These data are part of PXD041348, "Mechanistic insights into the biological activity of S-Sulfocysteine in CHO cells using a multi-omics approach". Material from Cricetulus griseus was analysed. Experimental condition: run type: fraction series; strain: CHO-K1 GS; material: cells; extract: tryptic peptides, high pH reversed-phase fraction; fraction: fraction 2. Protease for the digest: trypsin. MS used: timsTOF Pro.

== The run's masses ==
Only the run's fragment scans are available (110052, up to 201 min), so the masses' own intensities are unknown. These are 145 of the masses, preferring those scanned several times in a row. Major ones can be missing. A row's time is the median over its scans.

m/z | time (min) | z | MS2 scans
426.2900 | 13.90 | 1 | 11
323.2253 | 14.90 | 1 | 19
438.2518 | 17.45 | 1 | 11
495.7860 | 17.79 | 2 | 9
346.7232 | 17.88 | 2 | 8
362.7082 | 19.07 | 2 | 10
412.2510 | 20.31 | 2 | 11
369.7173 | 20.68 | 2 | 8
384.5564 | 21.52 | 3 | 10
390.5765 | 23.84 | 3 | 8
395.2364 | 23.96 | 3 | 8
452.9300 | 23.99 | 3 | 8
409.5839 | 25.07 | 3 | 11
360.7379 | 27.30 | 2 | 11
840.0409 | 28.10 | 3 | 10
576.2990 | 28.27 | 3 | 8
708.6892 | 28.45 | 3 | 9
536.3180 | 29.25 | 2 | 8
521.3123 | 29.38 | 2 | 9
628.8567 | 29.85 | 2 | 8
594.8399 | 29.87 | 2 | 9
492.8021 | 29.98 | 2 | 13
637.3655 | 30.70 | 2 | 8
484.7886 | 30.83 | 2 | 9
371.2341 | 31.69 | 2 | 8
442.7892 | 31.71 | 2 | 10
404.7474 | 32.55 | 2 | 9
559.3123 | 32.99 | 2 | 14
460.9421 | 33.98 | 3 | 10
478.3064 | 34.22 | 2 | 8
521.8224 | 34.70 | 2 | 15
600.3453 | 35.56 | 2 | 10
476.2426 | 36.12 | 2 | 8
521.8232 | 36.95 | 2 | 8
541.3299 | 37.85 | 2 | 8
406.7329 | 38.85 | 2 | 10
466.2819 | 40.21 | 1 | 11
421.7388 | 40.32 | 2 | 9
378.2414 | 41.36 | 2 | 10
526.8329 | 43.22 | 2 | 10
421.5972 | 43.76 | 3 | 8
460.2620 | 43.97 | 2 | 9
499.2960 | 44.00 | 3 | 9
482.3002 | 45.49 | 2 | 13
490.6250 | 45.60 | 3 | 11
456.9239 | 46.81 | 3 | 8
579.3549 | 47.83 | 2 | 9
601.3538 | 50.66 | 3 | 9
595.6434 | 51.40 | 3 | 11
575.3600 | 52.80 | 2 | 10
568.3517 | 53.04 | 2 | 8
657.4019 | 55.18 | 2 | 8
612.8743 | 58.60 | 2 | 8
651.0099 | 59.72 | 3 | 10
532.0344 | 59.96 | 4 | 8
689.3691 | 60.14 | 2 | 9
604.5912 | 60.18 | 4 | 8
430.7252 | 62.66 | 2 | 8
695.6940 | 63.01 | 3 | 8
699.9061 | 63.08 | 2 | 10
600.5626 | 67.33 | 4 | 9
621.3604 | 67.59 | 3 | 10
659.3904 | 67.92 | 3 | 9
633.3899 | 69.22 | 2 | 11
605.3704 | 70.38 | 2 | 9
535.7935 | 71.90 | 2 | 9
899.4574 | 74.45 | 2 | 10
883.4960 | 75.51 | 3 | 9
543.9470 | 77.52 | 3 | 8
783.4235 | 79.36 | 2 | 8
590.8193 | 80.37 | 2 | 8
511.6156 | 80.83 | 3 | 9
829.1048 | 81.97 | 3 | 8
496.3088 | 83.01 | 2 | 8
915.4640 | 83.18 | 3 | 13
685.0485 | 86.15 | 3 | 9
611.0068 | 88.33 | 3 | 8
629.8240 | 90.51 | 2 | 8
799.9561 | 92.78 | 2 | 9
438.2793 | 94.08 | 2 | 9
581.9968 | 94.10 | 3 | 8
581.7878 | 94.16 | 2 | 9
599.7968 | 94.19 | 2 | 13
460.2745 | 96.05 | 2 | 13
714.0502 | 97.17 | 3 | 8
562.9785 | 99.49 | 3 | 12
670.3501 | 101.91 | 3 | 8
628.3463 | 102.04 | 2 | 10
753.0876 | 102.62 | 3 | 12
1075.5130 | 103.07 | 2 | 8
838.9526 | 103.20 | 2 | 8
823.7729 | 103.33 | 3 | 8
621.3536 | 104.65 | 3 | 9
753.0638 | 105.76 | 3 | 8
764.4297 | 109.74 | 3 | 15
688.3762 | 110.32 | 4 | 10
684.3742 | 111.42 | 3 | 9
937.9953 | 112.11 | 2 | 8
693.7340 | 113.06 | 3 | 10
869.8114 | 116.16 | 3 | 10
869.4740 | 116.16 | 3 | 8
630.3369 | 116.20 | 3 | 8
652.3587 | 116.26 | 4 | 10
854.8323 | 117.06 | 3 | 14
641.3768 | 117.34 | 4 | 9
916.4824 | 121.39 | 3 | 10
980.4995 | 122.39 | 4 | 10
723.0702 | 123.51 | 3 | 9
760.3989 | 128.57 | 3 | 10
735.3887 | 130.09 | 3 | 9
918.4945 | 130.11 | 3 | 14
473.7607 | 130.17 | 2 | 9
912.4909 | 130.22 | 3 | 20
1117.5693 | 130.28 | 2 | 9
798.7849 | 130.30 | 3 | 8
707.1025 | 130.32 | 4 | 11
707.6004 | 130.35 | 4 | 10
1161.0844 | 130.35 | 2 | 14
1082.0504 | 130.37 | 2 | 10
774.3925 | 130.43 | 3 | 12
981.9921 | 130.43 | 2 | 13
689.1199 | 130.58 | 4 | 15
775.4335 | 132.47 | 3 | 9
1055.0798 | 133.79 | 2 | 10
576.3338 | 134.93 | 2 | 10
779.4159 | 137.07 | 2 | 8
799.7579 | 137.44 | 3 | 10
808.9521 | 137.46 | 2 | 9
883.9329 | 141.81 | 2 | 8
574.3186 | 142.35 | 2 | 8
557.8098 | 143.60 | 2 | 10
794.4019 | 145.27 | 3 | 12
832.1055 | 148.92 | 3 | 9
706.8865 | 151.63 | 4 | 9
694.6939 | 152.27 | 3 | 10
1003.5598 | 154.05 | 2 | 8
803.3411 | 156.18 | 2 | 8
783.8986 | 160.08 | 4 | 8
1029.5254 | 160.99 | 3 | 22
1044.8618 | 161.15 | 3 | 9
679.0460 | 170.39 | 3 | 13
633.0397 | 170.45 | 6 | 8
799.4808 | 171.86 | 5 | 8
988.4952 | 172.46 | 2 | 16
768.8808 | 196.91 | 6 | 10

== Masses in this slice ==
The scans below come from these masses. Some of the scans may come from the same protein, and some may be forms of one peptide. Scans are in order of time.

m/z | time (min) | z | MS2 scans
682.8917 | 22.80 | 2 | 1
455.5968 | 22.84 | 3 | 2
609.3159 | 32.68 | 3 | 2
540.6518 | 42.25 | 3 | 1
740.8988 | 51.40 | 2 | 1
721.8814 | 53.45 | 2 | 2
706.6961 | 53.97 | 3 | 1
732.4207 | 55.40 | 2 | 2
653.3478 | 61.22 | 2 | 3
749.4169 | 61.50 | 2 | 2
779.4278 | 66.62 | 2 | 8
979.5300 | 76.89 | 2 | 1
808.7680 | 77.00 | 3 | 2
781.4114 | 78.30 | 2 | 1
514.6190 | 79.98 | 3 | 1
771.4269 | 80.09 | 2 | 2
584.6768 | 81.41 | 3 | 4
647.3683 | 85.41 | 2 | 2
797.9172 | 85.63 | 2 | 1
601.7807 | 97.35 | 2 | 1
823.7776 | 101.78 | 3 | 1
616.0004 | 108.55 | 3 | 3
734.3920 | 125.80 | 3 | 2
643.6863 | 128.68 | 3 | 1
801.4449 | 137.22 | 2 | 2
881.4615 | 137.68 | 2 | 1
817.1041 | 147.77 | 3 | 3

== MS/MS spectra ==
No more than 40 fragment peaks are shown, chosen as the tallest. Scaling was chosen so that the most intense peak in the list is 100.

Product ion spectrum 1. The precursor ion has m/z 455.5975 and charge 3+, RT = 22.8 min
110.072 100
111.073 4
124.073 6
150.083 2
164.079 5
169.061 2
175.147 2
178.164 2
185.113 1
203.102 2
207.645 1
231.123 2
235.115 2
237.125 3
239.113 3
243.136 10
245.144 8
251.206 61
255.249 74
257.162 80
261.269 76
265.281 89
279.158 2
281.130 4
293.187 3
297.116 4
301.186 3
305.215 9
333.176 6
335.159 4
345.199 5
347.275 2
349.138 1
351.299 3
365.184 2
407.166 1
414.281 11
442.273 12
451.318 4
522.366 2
Best candidate: [+304.2071]-HEQGSAK[+304.2071] (confidence 90%)
Identified fragments: imm H 110.072, intact tag 305.215, a1 414.281, b1 442.273, y1 451.318, y2 522.366

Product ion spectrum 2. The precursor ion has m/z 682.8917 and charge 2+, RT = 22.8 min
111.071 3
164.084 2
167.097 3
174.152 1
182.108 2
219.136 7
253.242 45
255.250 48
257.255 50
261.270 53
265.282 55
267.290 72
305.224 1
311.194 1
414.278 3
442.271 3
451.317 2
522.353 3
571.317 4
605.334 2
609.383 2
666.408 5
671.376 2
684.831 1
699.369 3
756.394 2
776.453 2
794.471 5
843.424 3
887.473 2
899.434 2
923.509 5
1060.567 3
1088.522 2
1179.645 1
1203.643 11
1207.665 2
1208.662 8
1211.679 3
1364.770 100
The same neutral mass as scan 1, at another charge and at about the same time. Recurring here: that scan's b1, y1 and y2.
Best candidate: [+304.2071]-HEQGSAK[+304.2071] (confidence 90%)
Identified fragments: a1 414.278, b1 442.271, y1 451.317, y2 522.353, b2 571.317, y3 609.383, y4 666.408, a3 671.376, b3 699.369, b4 756.394, y5-18 776.453, y5 794.471, b5 843.424, y6 923.509, p 1364.770

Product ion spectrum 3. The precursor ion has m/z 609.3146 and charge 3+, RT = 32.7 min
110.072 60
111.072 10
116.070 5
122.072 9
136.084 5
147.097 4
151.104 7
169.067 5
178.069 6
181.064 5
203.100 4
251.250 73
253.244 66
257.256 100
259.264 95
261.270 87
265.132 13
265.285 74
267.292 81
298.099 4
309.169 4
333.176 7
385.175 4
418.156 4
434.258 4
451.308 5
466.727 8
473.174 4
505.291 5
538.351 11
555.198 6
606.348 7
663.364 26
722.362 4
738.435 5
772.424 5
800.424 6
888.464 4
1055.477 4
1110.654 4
Best candidate: [+304.2071]-EATGHC[+57.0215]QEASK[+304.2071] (confidence 90%)
Identified fragments: imm H 110.072, b1 434.258, b2 505.291, y2 538.351, b3 606.348, b4 663.364, y4 738.435, a5 772.424, b5 800.424

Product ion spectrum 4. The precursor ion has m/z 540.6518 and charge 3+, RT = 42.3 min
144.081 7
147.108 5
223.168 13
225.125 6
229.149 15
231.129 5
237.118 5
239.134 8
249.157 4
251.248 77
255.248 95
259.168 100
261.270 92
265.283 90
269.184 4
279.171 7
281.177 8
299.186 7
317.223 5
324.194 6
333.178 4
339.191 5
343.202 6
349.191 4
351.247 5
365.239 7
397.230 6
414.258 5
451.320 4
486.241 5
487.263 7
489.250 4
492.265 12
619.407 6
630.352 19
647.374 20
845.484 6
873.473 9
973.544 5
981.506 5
Best candidate: [+304.2071]-RADPEQPAK[+304.2071] (confidence 90%)
Identified fragments: b3(2+) 324.194, y1 451.320, b6-18(2+) 492.265, y3 619.407, b3-17 630.352, b3 647.374, a5 845.484, b5 873.473

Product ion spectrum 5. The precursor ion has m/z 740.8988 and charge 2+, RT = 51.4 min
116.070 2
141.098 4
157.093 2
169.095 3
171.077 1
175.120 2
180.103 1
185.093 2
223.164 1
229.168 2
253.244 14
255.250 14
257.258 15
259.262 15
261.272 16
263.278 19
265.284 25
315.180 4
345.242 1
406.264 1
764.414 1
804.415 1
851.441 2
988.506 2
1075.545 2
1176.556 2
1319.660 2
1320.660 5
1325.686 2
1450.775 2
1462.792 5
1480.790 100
Best candidate: [+304.2071]-TSPSSSPASLSR (confidence 90%)
Identified fragments: y1 175.120, b1 406.264, b5 764.414, y8 804.415, b6 851.441, y10 988.506, y11 1075.545, p 1480.790

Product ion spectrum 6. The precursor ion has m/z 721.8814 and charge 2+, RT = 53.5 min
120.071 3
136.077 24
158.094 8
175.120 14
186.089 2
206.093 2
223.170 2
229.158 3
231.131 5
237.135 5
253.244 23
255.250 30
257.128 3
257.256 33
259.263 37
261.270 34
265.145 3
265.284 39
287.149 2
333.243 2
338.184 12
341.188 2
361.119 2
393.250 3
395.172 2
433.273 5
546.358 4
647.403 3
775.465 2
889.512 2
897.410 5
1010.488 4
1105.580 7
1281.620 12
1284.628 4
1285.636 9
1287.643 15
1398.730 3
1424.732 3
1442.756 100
Best candidate: [+304.2071]-QITQNTDYR (confidence 99%)
Identified fragments: imm Y 136.077, y1-17 158.094, y1 175.120, y2 338.184, b1 433.273, b2 546.358, b3 647.403, b4 775.465, b5 889.512, y7 897.410, y8 1010.488, b7 1105.580, p 1442.756

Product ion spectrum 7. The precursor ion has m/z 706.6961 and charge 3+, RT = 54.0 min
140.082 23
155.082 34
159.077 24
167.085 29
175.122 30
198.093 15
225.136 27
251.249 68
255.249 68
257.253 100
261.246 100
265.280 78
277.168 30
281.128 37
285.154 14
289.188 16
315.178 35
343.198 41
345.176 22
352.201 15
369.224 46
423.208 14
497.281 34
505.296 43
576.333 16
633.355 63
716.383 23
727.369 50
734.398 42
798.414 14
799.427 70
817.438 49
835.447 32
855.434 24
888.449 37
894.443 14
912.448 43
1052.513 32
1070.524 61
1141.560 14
Best candidate: [+304.2071]-EAAGTTAAAGTGGATEQPPR (confidence 99%)
Identified fragments: internal-GT 159.077, y1 175.122, internal-TTAA 345.176, y3-17 352.201, y3 369.224, y4 497.281, b2 505.296, b3 576.333, b4 633.355, b5-18 716.383, y6 727.369, b5 734.398, y7 798.414, b6-18 817.438, b6 835.447, y8 855.434, y9-18 894.443, y9 912.448, y11-18 1052.513, y11 1070.524, y12 1141.560

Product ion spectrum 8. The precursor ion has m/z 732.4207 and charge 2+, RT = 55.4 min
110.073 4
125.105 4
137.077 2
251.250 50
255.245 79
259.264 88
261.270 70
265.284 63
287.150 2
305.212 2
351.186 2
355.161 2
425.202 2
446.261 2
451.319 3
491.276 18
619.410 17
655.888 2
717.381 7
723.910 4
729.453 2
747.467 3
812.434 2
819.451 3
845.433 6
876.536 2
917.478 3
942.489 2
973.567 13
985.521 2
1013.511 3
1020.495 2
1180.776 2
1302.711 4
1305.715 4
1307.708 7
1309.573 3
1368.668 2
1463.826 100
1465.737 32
Against scan 4, the neutral mass is about 156.11 Da lighter. The peaks in common include scan 4's y1 and y3. Moved by the same mass: that scan's b3 to 491.276 (b2 here), b5 to 717.381 (b4 here).
Best candidate: [+304.2071]-ADPEQPAK[+304.2071] (confidence 90%)
Identified fragments: intact tag 305.212, y1 451.319, b2 491.276, y3 619.410, b4 717.381, p-17(2+) 723.910, y4-18 729.453, y4 747.467, b5 845.433, b6 942.489, y6 973.567, a7 985.521, b7 1013.511, p 1463.826

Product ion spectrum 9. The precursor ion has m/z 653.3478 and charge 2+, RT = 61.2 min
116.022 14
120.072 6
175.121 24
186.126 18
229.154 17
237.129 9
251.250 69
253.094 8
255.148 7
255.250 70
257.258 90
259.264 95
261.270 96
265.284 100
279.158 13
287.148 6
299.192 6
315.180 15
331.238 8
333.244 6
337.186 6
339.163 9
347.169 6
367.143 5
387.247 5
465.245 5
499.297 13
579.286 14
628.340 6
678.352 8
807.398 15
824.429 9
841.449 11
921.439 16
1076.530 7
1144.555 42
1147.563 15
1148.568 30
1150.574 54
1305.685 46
Best candidate: [+304.2071]-C[+57.0215]NVENLPR (confidence 90%)
Identified fragments: y1 175.121, b1 465.245, y4 499.297, b2 579.286, y5 628.340, b3 678.352, b4 807.398, y7-17 824.429, y7 841.449, b5 921.439, p 1305.685

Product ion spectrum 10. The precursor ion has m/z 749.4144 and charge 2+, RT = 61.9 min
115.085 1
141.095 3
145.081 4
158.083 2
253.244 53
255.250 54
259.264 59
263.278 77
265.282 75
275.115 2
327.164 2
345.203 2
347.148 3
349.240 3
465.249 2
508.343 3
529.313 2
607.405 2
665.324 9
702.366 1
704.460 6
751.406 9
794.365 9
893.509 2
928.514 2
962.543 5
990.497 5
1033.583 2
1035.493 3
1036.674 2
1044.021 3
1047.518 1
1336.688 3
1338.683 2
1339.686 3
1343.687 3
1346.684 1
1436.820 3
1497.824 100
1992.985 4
Best candidate: [+304.2071]-C[+57.0215]AEEPVGK[+304.2071] (confidence 90%)
Identified fragments: b1 465.249, y2 508.343, y3 607.405, b3 665.324, y4 704.460, b4 794.365, y6 962.543, b6 990.497, y7 1033.583, b7 1047.518, p 1497.824

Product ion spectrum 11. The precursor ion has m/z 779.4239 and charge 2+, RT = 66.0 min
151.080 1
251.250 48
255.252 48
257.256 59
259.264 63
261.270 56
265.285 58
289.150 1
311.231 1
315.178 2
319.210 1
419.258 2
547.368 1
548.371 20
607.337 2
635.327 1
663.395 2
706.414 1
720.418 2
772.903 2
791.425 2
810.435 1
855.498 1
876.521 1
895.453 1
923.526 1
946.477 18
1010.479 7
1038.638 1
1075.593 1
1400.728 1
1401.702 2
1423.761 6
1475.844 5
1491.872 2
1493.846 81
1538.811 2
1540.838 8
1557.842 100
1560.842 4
Best candidate: [+304.2071]-NSELM[+15.9949]DPK[+304.2071] (confidence 90%)
Identified fragments: b1 419.258, y2 548.371, a3 607.337, b3 635.327, y3 663.395, y4 810.435, b5 895.453, y5 923.526, b6-64 946.477, b6 1010.479, y7-64 1075.593, p 1557.842

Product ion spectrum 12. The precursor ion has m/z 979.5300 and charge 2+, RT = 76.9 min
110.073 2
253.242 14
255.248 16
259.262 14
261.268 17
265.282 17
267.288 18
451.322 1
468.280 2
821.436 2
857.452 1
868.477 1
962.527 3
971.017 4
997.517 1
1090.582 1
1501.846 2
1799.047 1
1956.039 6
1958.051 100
Best candidate: [+304.2071]-YLGETQPNGQDK[+304.2071] (confidence 90%)
Identified fragments: y1 451.322, b1 468.280, b5 868.477, y6 962.527, p-17(2+) 971.017, y7 1090.582, p 1958.051

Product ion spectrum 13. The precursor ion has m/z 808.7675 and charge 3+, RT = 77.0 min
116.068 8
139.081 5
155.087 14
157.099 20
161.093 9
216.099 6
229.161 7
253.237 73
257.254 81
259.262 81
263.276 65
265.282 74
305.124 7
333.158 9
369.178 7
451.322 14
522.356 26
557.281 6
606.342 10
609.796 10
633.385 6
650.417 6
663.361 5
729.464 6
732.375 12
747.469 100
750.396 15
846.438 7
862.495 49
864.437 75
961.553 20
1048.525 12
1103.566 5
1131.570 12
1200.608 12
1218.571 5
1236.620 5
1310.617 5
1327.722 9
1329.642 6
Best candidate: [+304.2071]-TAEGSGGPSTSQVVDPQAK[+304.2071] (confidence 99%)
Identified fragments: internal-SQ 216.099, y1 451.322, y2 522.356, b3 606.342, y3-17 633.385, y3 650.417, b4 663.361, y4 747.469, b5 750.396, b7-18 846.438, y5 862.495, b7 864.437, y6 961.553, b9 1048.525, b10-18 1131.570

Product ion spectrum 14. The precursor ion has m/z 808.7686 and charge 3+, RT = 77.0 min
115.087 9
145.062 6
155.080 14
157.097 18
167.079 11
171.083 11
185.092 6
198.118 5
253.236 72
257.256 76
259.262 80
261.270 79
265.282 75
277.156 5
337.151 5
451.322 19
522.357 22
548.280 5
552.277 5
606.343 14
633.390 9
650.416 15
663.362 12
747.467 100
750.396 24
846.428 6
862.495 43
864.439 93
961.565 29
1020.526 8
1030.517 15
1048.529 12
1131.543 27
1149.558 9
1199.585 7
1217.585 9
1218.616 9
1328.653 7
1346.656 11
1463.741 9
The same precursor as scan 13 and at about the same time. Recurring here: that scan's b7, b9, y1, y2, y3, y4, y5 and y6.
Best candidate: [+304.2071]-TAEGSGGPSTSQVVDPQAK[+304.2071] (confidence 99%)
Identified fragments: internal-GS 145.062, internal-GP 155.080, internal-PS-28 157.097, internal-PS 185.092, y1 451.322, y2 522.357, b3 606.343, y3-17 633.390, y3 650.416, b4 663.362, y4 747.467, b5 750.396, b7-18 846.428, y5 862.495, b7 864.439, y6 961.565, a9 1020.526, b9-18 1030.517, b9 1048.529, b12-18 1346.656, b13 1463.741

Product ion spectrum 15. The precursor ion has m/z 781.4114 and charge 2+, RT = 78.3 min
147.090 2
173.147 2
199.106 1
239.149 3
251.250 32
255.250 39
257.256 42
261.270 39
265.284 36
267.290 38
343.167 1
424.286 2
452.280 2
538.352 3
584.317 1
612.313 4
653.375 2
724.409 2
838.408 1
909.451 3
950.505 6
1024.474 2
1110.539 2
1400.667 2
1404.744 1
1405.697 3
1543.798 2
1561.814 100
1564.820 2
Best candidate: [+304.2071]-FC[+57.0215]PEADSK[+304.2071] (confidence 90%)
Identified fragments: a1 424.286, b1 452.280, y2 538.352, a2 584.317, b2 612.313, y3 653.375, y4 724.409, b4 838.408, b5 909.451, y6 950.505, b6 1024.474, y7 1110.539, p 1561.814

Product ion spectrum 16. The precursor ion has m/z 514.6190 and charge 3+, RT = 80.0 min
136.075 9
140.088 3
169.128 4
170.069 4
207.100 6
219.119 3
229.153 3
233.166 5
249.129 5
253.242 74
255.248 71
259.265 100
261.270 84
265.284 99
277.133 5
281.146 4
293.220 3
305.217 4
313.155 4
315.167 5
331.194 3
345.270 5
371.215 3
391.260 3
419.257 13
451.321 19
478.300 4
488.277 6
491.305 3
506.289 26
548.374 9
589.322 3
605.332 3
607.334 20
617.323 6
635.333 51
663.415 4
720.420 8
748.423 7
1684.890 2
Against scan 11, the neutral mass is about 16.00 Da lighter. Recurring here: that scan's b1, b3 and y2.
Best candidate: [+304.2071]-NSELMDPK[+304.2071] (confidence 99%)
Identified fragments: intact tag 305.217, a1 391.260, b1 419.257, y1 451.321, a2 478.300, b2-18 488.277, b2 506.289, y2 548.374, a3 607.334, b3-18 617.323, b3 635.333, a4 720.420, b4 748.423

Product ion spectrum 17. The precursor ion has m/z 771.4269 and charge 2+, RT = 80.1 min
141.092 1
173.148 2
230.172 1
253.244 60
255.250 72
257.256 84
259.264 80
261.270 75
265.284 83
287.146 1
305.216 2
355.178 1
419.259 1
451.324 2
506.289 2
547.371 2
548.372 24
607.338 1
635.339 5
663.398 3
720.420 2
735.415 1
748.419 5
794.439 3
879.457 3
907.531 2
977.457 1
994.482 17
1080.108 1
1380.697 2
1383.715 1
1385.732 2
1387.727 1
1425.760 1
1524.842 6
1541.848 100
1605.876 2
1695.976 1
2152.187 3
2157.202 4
The same neutral mass as scan 16, in a different charge state and at about the same time. Recurring here: that scan's b1, b2, b3, b4, y1 and y2.
Best candidate: [+304.2071]-NSELMDPK[+304.2071] (confidence 90%)
Identified fragments: intact tag 305.216, b1 419.259, y1 451.324, b2 506.289, y2 548.372, a3 607.338, b3 635.339, y3 663.398, a4 720.420, b4 748.419, y4 794.439, b5 879.457, y5 907.531, b6-17 977.457, b6 994.482, p 1541.848

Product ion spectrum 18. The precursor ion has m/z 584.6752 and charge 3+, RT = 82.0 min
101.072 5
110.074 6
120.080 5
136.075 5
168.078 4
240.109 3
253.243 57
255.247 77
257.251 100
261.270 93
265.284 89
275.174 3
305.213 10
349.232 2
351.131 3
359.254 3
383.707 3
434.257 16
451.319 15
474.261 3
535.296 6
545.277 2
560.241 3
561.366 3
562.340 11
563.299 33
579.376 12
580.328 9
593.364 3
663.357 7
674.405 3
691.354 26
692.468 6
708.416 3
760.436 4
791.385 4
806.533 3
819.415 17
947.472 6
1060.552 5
Best candidate: [+304.2071]-EEQQQLLQK[+304.2071] (confidence 99%)
Identified fragments: imm Q 101.072, intact tag 305.213, b1 434.257, y1 451.319, a2 535.296, y2-18 561.366, b2 563.299, y2 579.376, a3 663.357, b3 691.354, y3 692.468, b4 819.415, b5 947.472, b6 1060.552

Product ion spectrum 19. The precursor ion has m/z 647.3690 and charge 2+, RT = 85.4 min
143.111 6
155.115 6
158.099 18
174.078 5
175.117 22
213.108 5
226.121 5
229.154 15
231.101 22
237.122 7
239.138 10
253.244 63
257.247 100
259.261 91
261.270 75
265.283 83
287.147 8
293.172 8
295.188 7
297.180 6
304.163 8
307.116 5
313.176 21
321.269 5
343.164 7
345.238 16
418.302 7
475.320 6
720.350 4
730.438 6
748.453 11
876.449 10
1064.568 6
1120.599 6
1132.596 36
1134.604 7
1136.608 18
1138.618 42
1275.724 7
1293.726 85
Best candidate: [+304.2071]-LGVSSLEER (confidence 90%)
Identified fragments: y1 175.117, y2 304.163, b1 418.302, b2 475.320, y6 720.350, b5-18 730.438, b5 748.453, y8 876.449, p 1293.726

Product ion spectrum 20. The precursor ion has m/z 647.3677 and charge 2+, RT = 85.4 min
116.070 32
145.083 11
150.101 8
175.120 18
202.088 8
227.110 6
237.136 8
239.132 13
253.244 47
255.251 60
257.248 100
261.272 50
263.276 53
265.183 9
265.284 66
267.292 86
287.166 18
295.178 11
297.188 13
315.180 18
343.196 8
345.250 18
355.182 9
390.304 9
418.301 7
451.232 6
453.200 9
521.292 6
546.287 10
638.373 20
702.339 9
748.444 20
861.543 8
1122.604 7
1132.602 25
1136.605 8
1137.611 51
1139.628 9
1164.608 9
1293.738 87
Best candidate: [+304.2071]-LGVSSLEER (confidence 90%)
Identified fragments: y1 175.120, a1 390.304, b1 418.301, y4 546.287, p-18(2+) 638.373, y6-18 702.339, b6 861.543, p 1293.738

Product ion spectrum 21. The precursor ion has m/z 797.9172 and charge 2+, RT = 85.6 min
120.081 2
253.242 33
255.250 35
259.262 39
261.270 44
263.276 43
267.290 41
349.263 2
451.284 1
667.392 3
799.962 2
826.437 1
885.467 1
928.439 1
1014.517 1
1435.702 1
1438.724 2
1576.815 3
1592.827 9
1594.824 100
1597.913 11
Best candidate: [+304.2071]-FEESMSEK[+304.2071] (confidence 90%)
Identified fragments: imm F 120.081, y3 667.392, y5 885.467, b5 928.439, y6 1014.517, p 1594.824

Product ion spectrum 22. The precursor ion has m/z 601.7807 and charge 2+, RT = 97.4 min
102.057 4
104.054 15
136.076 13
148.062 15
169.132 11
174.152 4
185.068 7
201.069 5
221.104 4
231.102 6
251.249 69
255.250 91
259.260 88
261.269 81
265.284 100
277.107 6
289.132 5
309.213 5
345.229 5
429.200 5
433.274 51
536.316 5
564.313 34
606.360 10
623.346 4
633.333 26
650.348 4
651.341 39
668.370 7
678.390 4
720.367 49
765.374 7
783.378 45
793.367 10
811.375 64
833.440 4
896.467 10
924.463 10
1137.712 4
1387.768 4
Best candidate: [+304.2071]-QMSC[+57.0215]LME (confidence 99%)
Identified fragments: imm M 104.054, y1 148.062, b1 433.274, a2 536.316, b2 564.313, a3 623.346, b3-18 633.333, b3 651.341, a4 783.378, b4-18 793.367, b4 811.375, a5 896.467, b5 924.463

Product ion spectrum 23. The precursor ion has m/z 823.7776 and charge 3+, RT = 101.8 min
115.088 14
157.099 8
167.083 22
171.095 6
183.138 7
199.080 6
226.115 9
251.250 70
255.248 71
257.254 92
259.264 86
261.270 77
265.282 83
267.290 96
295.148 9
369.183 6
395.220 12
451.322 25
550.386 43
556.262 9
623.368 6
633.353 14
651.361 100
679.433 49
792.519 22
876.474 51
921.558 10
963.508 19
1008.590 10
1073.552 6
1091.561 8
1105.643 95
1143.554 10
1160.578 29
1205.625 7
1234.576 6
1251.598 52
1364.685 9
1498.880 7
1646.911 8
Best candidate: [+304.2071]-SASTPQSQC[+57.0215]LPSEIEVK[+304.2071] (confidence 99%)
Identified fragments: y1 451.322, y2 550.386, internal-PSEIE 556.262, a4 623.368, b4-18 633.353, b4 651.361, y3 679.433, y4 792.519, b6 876.474, y5 921.558, b7 963.508, y6 1008.590, b8-18 1073.552, b8 1091.561, y7 1105.643, b9-17 1234.576, b9 1251.598, b10 1364.685

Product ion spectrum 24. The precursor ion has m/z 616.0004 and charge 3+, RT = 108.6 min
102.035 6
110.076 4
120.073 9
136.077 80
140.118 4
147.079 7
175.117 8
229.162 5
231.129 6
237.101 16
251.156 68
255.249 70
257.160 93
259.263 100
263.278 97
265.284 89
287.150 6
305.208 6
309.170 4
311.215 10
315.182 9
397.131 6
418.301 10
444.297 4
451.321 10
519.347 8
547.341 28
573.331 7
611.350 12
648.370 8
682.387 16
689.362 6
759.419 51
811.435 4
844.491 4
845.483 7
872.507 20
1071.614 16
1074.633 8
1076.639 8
Best candidate: [+304.2071]-LEPDLYEAC[+57.0215]K[+304.2071] (confidence 99%)
Identified fragments: imm Y 136.077, b1 418.301, y1 451.321, a2 519.347, b2 547.341, y2 611.350, y3 682.387, b4 759.419, y4 811.435, b5 872.507

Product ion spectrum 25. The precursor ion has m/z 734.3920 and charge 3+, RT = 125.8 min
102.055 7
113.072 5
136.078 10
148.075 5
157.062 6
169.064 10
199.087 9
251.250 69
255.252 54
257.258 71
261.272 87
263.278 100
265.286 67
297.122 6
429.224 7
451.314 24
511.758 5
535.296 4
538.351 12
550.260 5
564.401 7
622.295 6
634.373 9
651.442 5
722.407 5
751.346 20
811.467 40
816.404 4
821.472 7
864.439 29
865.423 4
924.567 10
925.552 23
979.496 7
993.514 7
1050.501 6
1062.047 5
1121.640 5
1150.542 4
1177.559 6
Best candidate: [+304.2071]-DDSELEGQVISC[+57.0215]LK[+304.2071] (confidence 99%)
Identified fragments: imm E 102.055, y1 451.314, y2 564.401, b3 622.295, b4 751.346, y4 811.467, b5 864.439, y5 924.567, b7 1050.501

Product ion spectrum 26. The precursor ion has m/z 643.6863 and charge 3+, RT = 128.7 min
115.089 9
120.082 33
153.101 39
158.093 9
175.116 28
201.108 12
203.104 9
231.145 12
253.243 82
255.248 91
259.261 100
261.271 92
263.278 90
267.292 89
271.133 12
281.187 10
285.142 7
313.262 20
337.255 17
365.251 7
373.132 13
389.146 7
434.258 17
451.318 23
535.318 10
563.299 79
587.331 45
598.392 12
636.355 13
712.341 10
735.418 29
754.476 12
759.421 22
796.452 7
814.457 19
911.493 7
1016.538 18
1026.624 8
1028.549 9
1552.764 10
Best candidate: [+304.2071]-EEPVAADVINPMALR (confidence 99%)
Identified fragments: y1-17 158.093, y1 175.116, b1 434.258, b2 563.299, y5 587.331, b4 759.421, y7 814.457, b7 1016.538, y9 1028.549

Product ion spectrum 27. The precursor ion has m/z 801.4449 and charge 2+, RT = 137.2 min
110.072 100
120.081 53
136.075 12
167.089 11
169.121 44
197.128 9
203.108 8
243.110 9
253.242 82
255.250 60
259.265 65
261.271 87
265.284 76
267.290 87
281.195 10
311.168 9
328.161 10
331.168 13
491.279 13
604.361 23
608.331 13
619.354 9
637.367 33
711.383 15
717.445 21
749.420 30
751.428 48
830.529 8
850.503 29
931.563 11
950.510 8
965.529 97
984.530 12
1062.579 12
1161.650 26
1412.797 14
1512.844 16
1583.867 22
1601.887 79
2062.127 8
Best candidate: [+304.2071]-ADIFVDPVLHTA (confidence 99%)
Identified fragments: imm H 110.072, imm F 120.081, y3 328.161, b2 491.279, b3 604.361, y6-18 619.354, y6 637.367, b4 751.428, b5 850.503, b6 965.529, b7 1062.579, b8 1161.650, b11 1512.844, p 1601.887

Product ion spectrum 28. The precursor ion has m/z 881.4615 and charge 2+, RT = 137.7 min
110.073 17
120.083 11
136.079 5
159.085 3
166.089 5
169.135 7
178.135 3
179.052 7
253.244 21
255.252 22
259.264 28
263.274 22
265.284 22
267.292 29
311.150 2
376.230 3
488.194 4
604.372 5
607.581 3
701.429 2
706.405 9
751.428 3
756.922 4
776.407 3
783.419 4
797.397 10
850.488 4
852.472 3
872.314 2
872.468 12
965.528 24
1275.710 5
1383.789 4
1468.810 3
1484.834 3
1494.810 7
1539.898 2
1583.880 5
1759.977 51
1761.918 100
Against scan 27, this peptide measures about 160.03 Da heavier. Recurring here: that scan's b3, b4, b5 and b6. Shifted by that mass: that scan's y3 to 488.194 (y4 here), y6 to 797.397 (y7 here).
Best candidate: [+304.2071]-ADIFVDPVLHTAC[+57.0215] (confidence 99%)
Identified fragments: imm H 110.073, imm F 120.083, y1 179.052, y4 488.194, b3 604.372, b10(2+) 706.405, b4 751.428, b11(2+) 756.922, y7 797.397, b5 850.488, p-18(2+) 872.468, b6 965.528, b11-18 1494.810, b12 1583.880, p 1761.918

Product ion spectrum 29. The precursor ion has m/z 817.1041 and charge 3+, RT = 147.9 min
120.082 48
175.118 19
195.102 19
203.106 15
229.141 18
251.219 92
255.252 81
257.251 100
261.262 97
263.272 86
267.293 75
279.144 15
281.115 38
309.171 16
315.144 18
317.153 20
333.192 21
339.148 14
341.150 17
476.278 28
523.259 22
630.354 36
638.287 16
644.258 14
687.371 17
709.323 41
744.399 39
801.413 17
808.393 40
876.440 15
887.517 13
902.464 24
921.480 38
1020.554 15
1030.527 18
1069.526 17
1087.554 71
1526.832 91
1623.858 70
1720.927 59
Best candidate: [+304.2071]-NAEGEATELITETFTSK[+304.2071] (confidence 60%); other (confidence 40%)
Identified fragments: imm F 120.082, b6 876.440, y5 887.517
Probable co-eluting peptide: [+304.2071]-GGGPGGGGTQGAEEEPPPPLQAVLVADSFNR (4+), giving y1 175.118, b3 476.278, y4 523.259, b5 630.354, y5 638.287, b6 687.371, y6 709.323, b7 744.399, b8 801.413, y7 808.393, b9 902.464, y8 921.480, y9 1020.554, b10 1030.527, y14 1526.832, y16 1720.927

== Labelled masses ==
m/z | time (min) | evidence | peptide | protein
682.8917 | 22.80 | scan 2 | [+304.2071]-HEQGSAK[+304.2071] | Deoxynucleoside triphosphate triphosphohydrolase SAMHD1 (A0A8C2M3H4)
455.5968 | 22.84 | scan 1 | [+304.2071]-HEQGSAK[+304.2071] | Deoxynucleoside triphosphate triphosphohydrolase SAMHD1 (A0A8C2M3H4)
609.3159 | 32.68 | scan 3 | [+304.2071]-EATGHC[+57.0215]QEASK[+304.2071] | Deoxynucleoside triphosphate triphosphohydrolase SAMHD1 (A0A8C2M3H4)
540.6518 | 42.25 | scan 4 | [+304.2071]-RADPEQPAK[+304.2071] | Deoxynucleoside triphosphate triphosphohydrolase SAMHD1 (A0A8C2M3H4)
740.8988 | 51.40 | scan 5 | [+304.2071]-TSPSSSPASLSR | PCYT1A
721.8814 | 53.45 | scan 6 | [+304.2071]-QITQNTDYR | GLG1
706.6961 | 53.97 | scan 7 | [+304.2071]-EAAGTTAAAGTGGATEQPPR | Sart1
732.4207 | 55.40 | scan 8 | [+304.2071]-ADPEQPAK[+304.2071] | Deoxynucleoside triphosphate triphosphohydrolase SAMHD1 (A0A8C2M3H4)
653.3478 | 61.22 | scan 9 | [+304.2071]-C[+57.0215]NVENLPR | GLG1
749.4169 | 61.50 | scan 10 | [+304.2071]-C[+57.0215]AEEPVGK[+304.2071] | GLG1
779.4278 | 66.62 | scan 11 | [+304.2071]-NSELM[+15.9949]DPK[+304.2071] | GLG1
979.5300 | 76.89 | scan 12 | [+304.2071]-YLGETQPNGQDK[+304.2071] | Deoxynucleoside triphosphate triphosphohydrolase SAMHD1 (A0A8C2M3H4)
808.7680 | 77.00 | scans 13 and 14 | [+304.2071]-TAEGSGGPSTSQVVDPQAK[+304.2071] | General transcription and DNA repair factor IIH helicase/translocase subunit XPB (G3HKJ3)
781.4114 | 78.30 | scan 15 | [+304.2071]-FC[+57.0215]PEADSK[+304.2071] | GLG1
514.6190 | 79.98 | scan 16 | [+304.2071]-NSELMDPK[+304.2071] | GLG1
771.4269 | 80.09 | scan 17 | [+304.2071]-NSELMDPK[+304.2071] | GLG1
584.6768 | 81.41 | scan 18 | [+304.2071]-EEQQQLLQK[+304.2071] | General transcription and DNA repair factor IIH helicase/translocase subunit XPB (G3HKJ3)
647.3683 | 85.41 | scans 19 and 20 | [+304.2071]-LGVSSLEER | Deoxynucleoside triphosphate triphosphohydrolase SAMHD1 (A0A8C2M3H4)
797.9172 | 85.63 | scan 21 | [+304.2071]-FEESMSEK[+304.2071] | GLG1
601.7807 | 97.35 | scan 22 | [+304.2071]-QMSC[+57.0215]LME | GLG1
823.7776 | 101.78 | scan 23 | [+304.2071]-SASTPQSQC[+57.0215]LPSEIEVK[+304.2071] | Anapc7
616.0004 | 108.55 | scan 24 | [+304.2071]-LEPDLYEAC[+57.0215]K[+304.2071] | GLG1
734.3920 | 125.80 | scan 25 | [+304.2071]-DDSELEGQVISC[+57.0215]LK[+304.2071] | GLG1
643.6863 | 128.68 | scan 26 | [+304.2071]-EEPVAADVINPMALR | Sart1
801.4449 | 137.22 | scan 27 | [+304.2071]-ADIFVDPVLHTA | GLG1
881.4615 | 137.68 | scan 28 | [+304.2071]-ADIFVDPVLHTAC[+57.0215] | GLG1
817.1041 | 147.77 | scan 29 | [+304.2071]-NAEGEATELITETFTSK[+304.2071] (uncertain) | General transcription and DNA repair factor IIH helicase/translocase subunit XPB (G3HKJ3), if the peptide is right

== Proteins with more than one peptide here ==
- Scans 1, 2, 3, 4, 8, 12, 19 and 20: 6 peptides of Deoxynucleoside triphosphate triphosphohydrolase SAMHD1 (A0A8C2M3H4). These scans cover residues 39-47, 125-133, 269-275, 497-508 and 640-650 of its 657 residues.
- Scans 6, 9, 10, 11, 15, 16, 17, 21, 22, 24, 25, 27 and 28: 11 peptides of Golgi apparatus protein 1 (GLG1, Q9Z1E9). These scans cover residues 171-178, 324-331, 366-373, 799-808, 872-879, 890-897, 906-914, 940-953, 1040-1052 and 1070-1076 of its 1160 residues.
- Scans 7 and 26: 2 peptides of Squamous cell carcinoma antigen recognized by T cells 1 (Sart1, A0A8C2MUT3). These scans cover residues 12-31 and 148-162 of its 807 residues.
- Scans 13, 14 and 18: 2 peptides of General transcription and DNA repair factor IIH helicase/translocase subunit XPB (I79_011220, G3HKJ3). These scans cover residues 698-716 and 1142-1150 of its 1183 residues. Scan 29 may belong here too.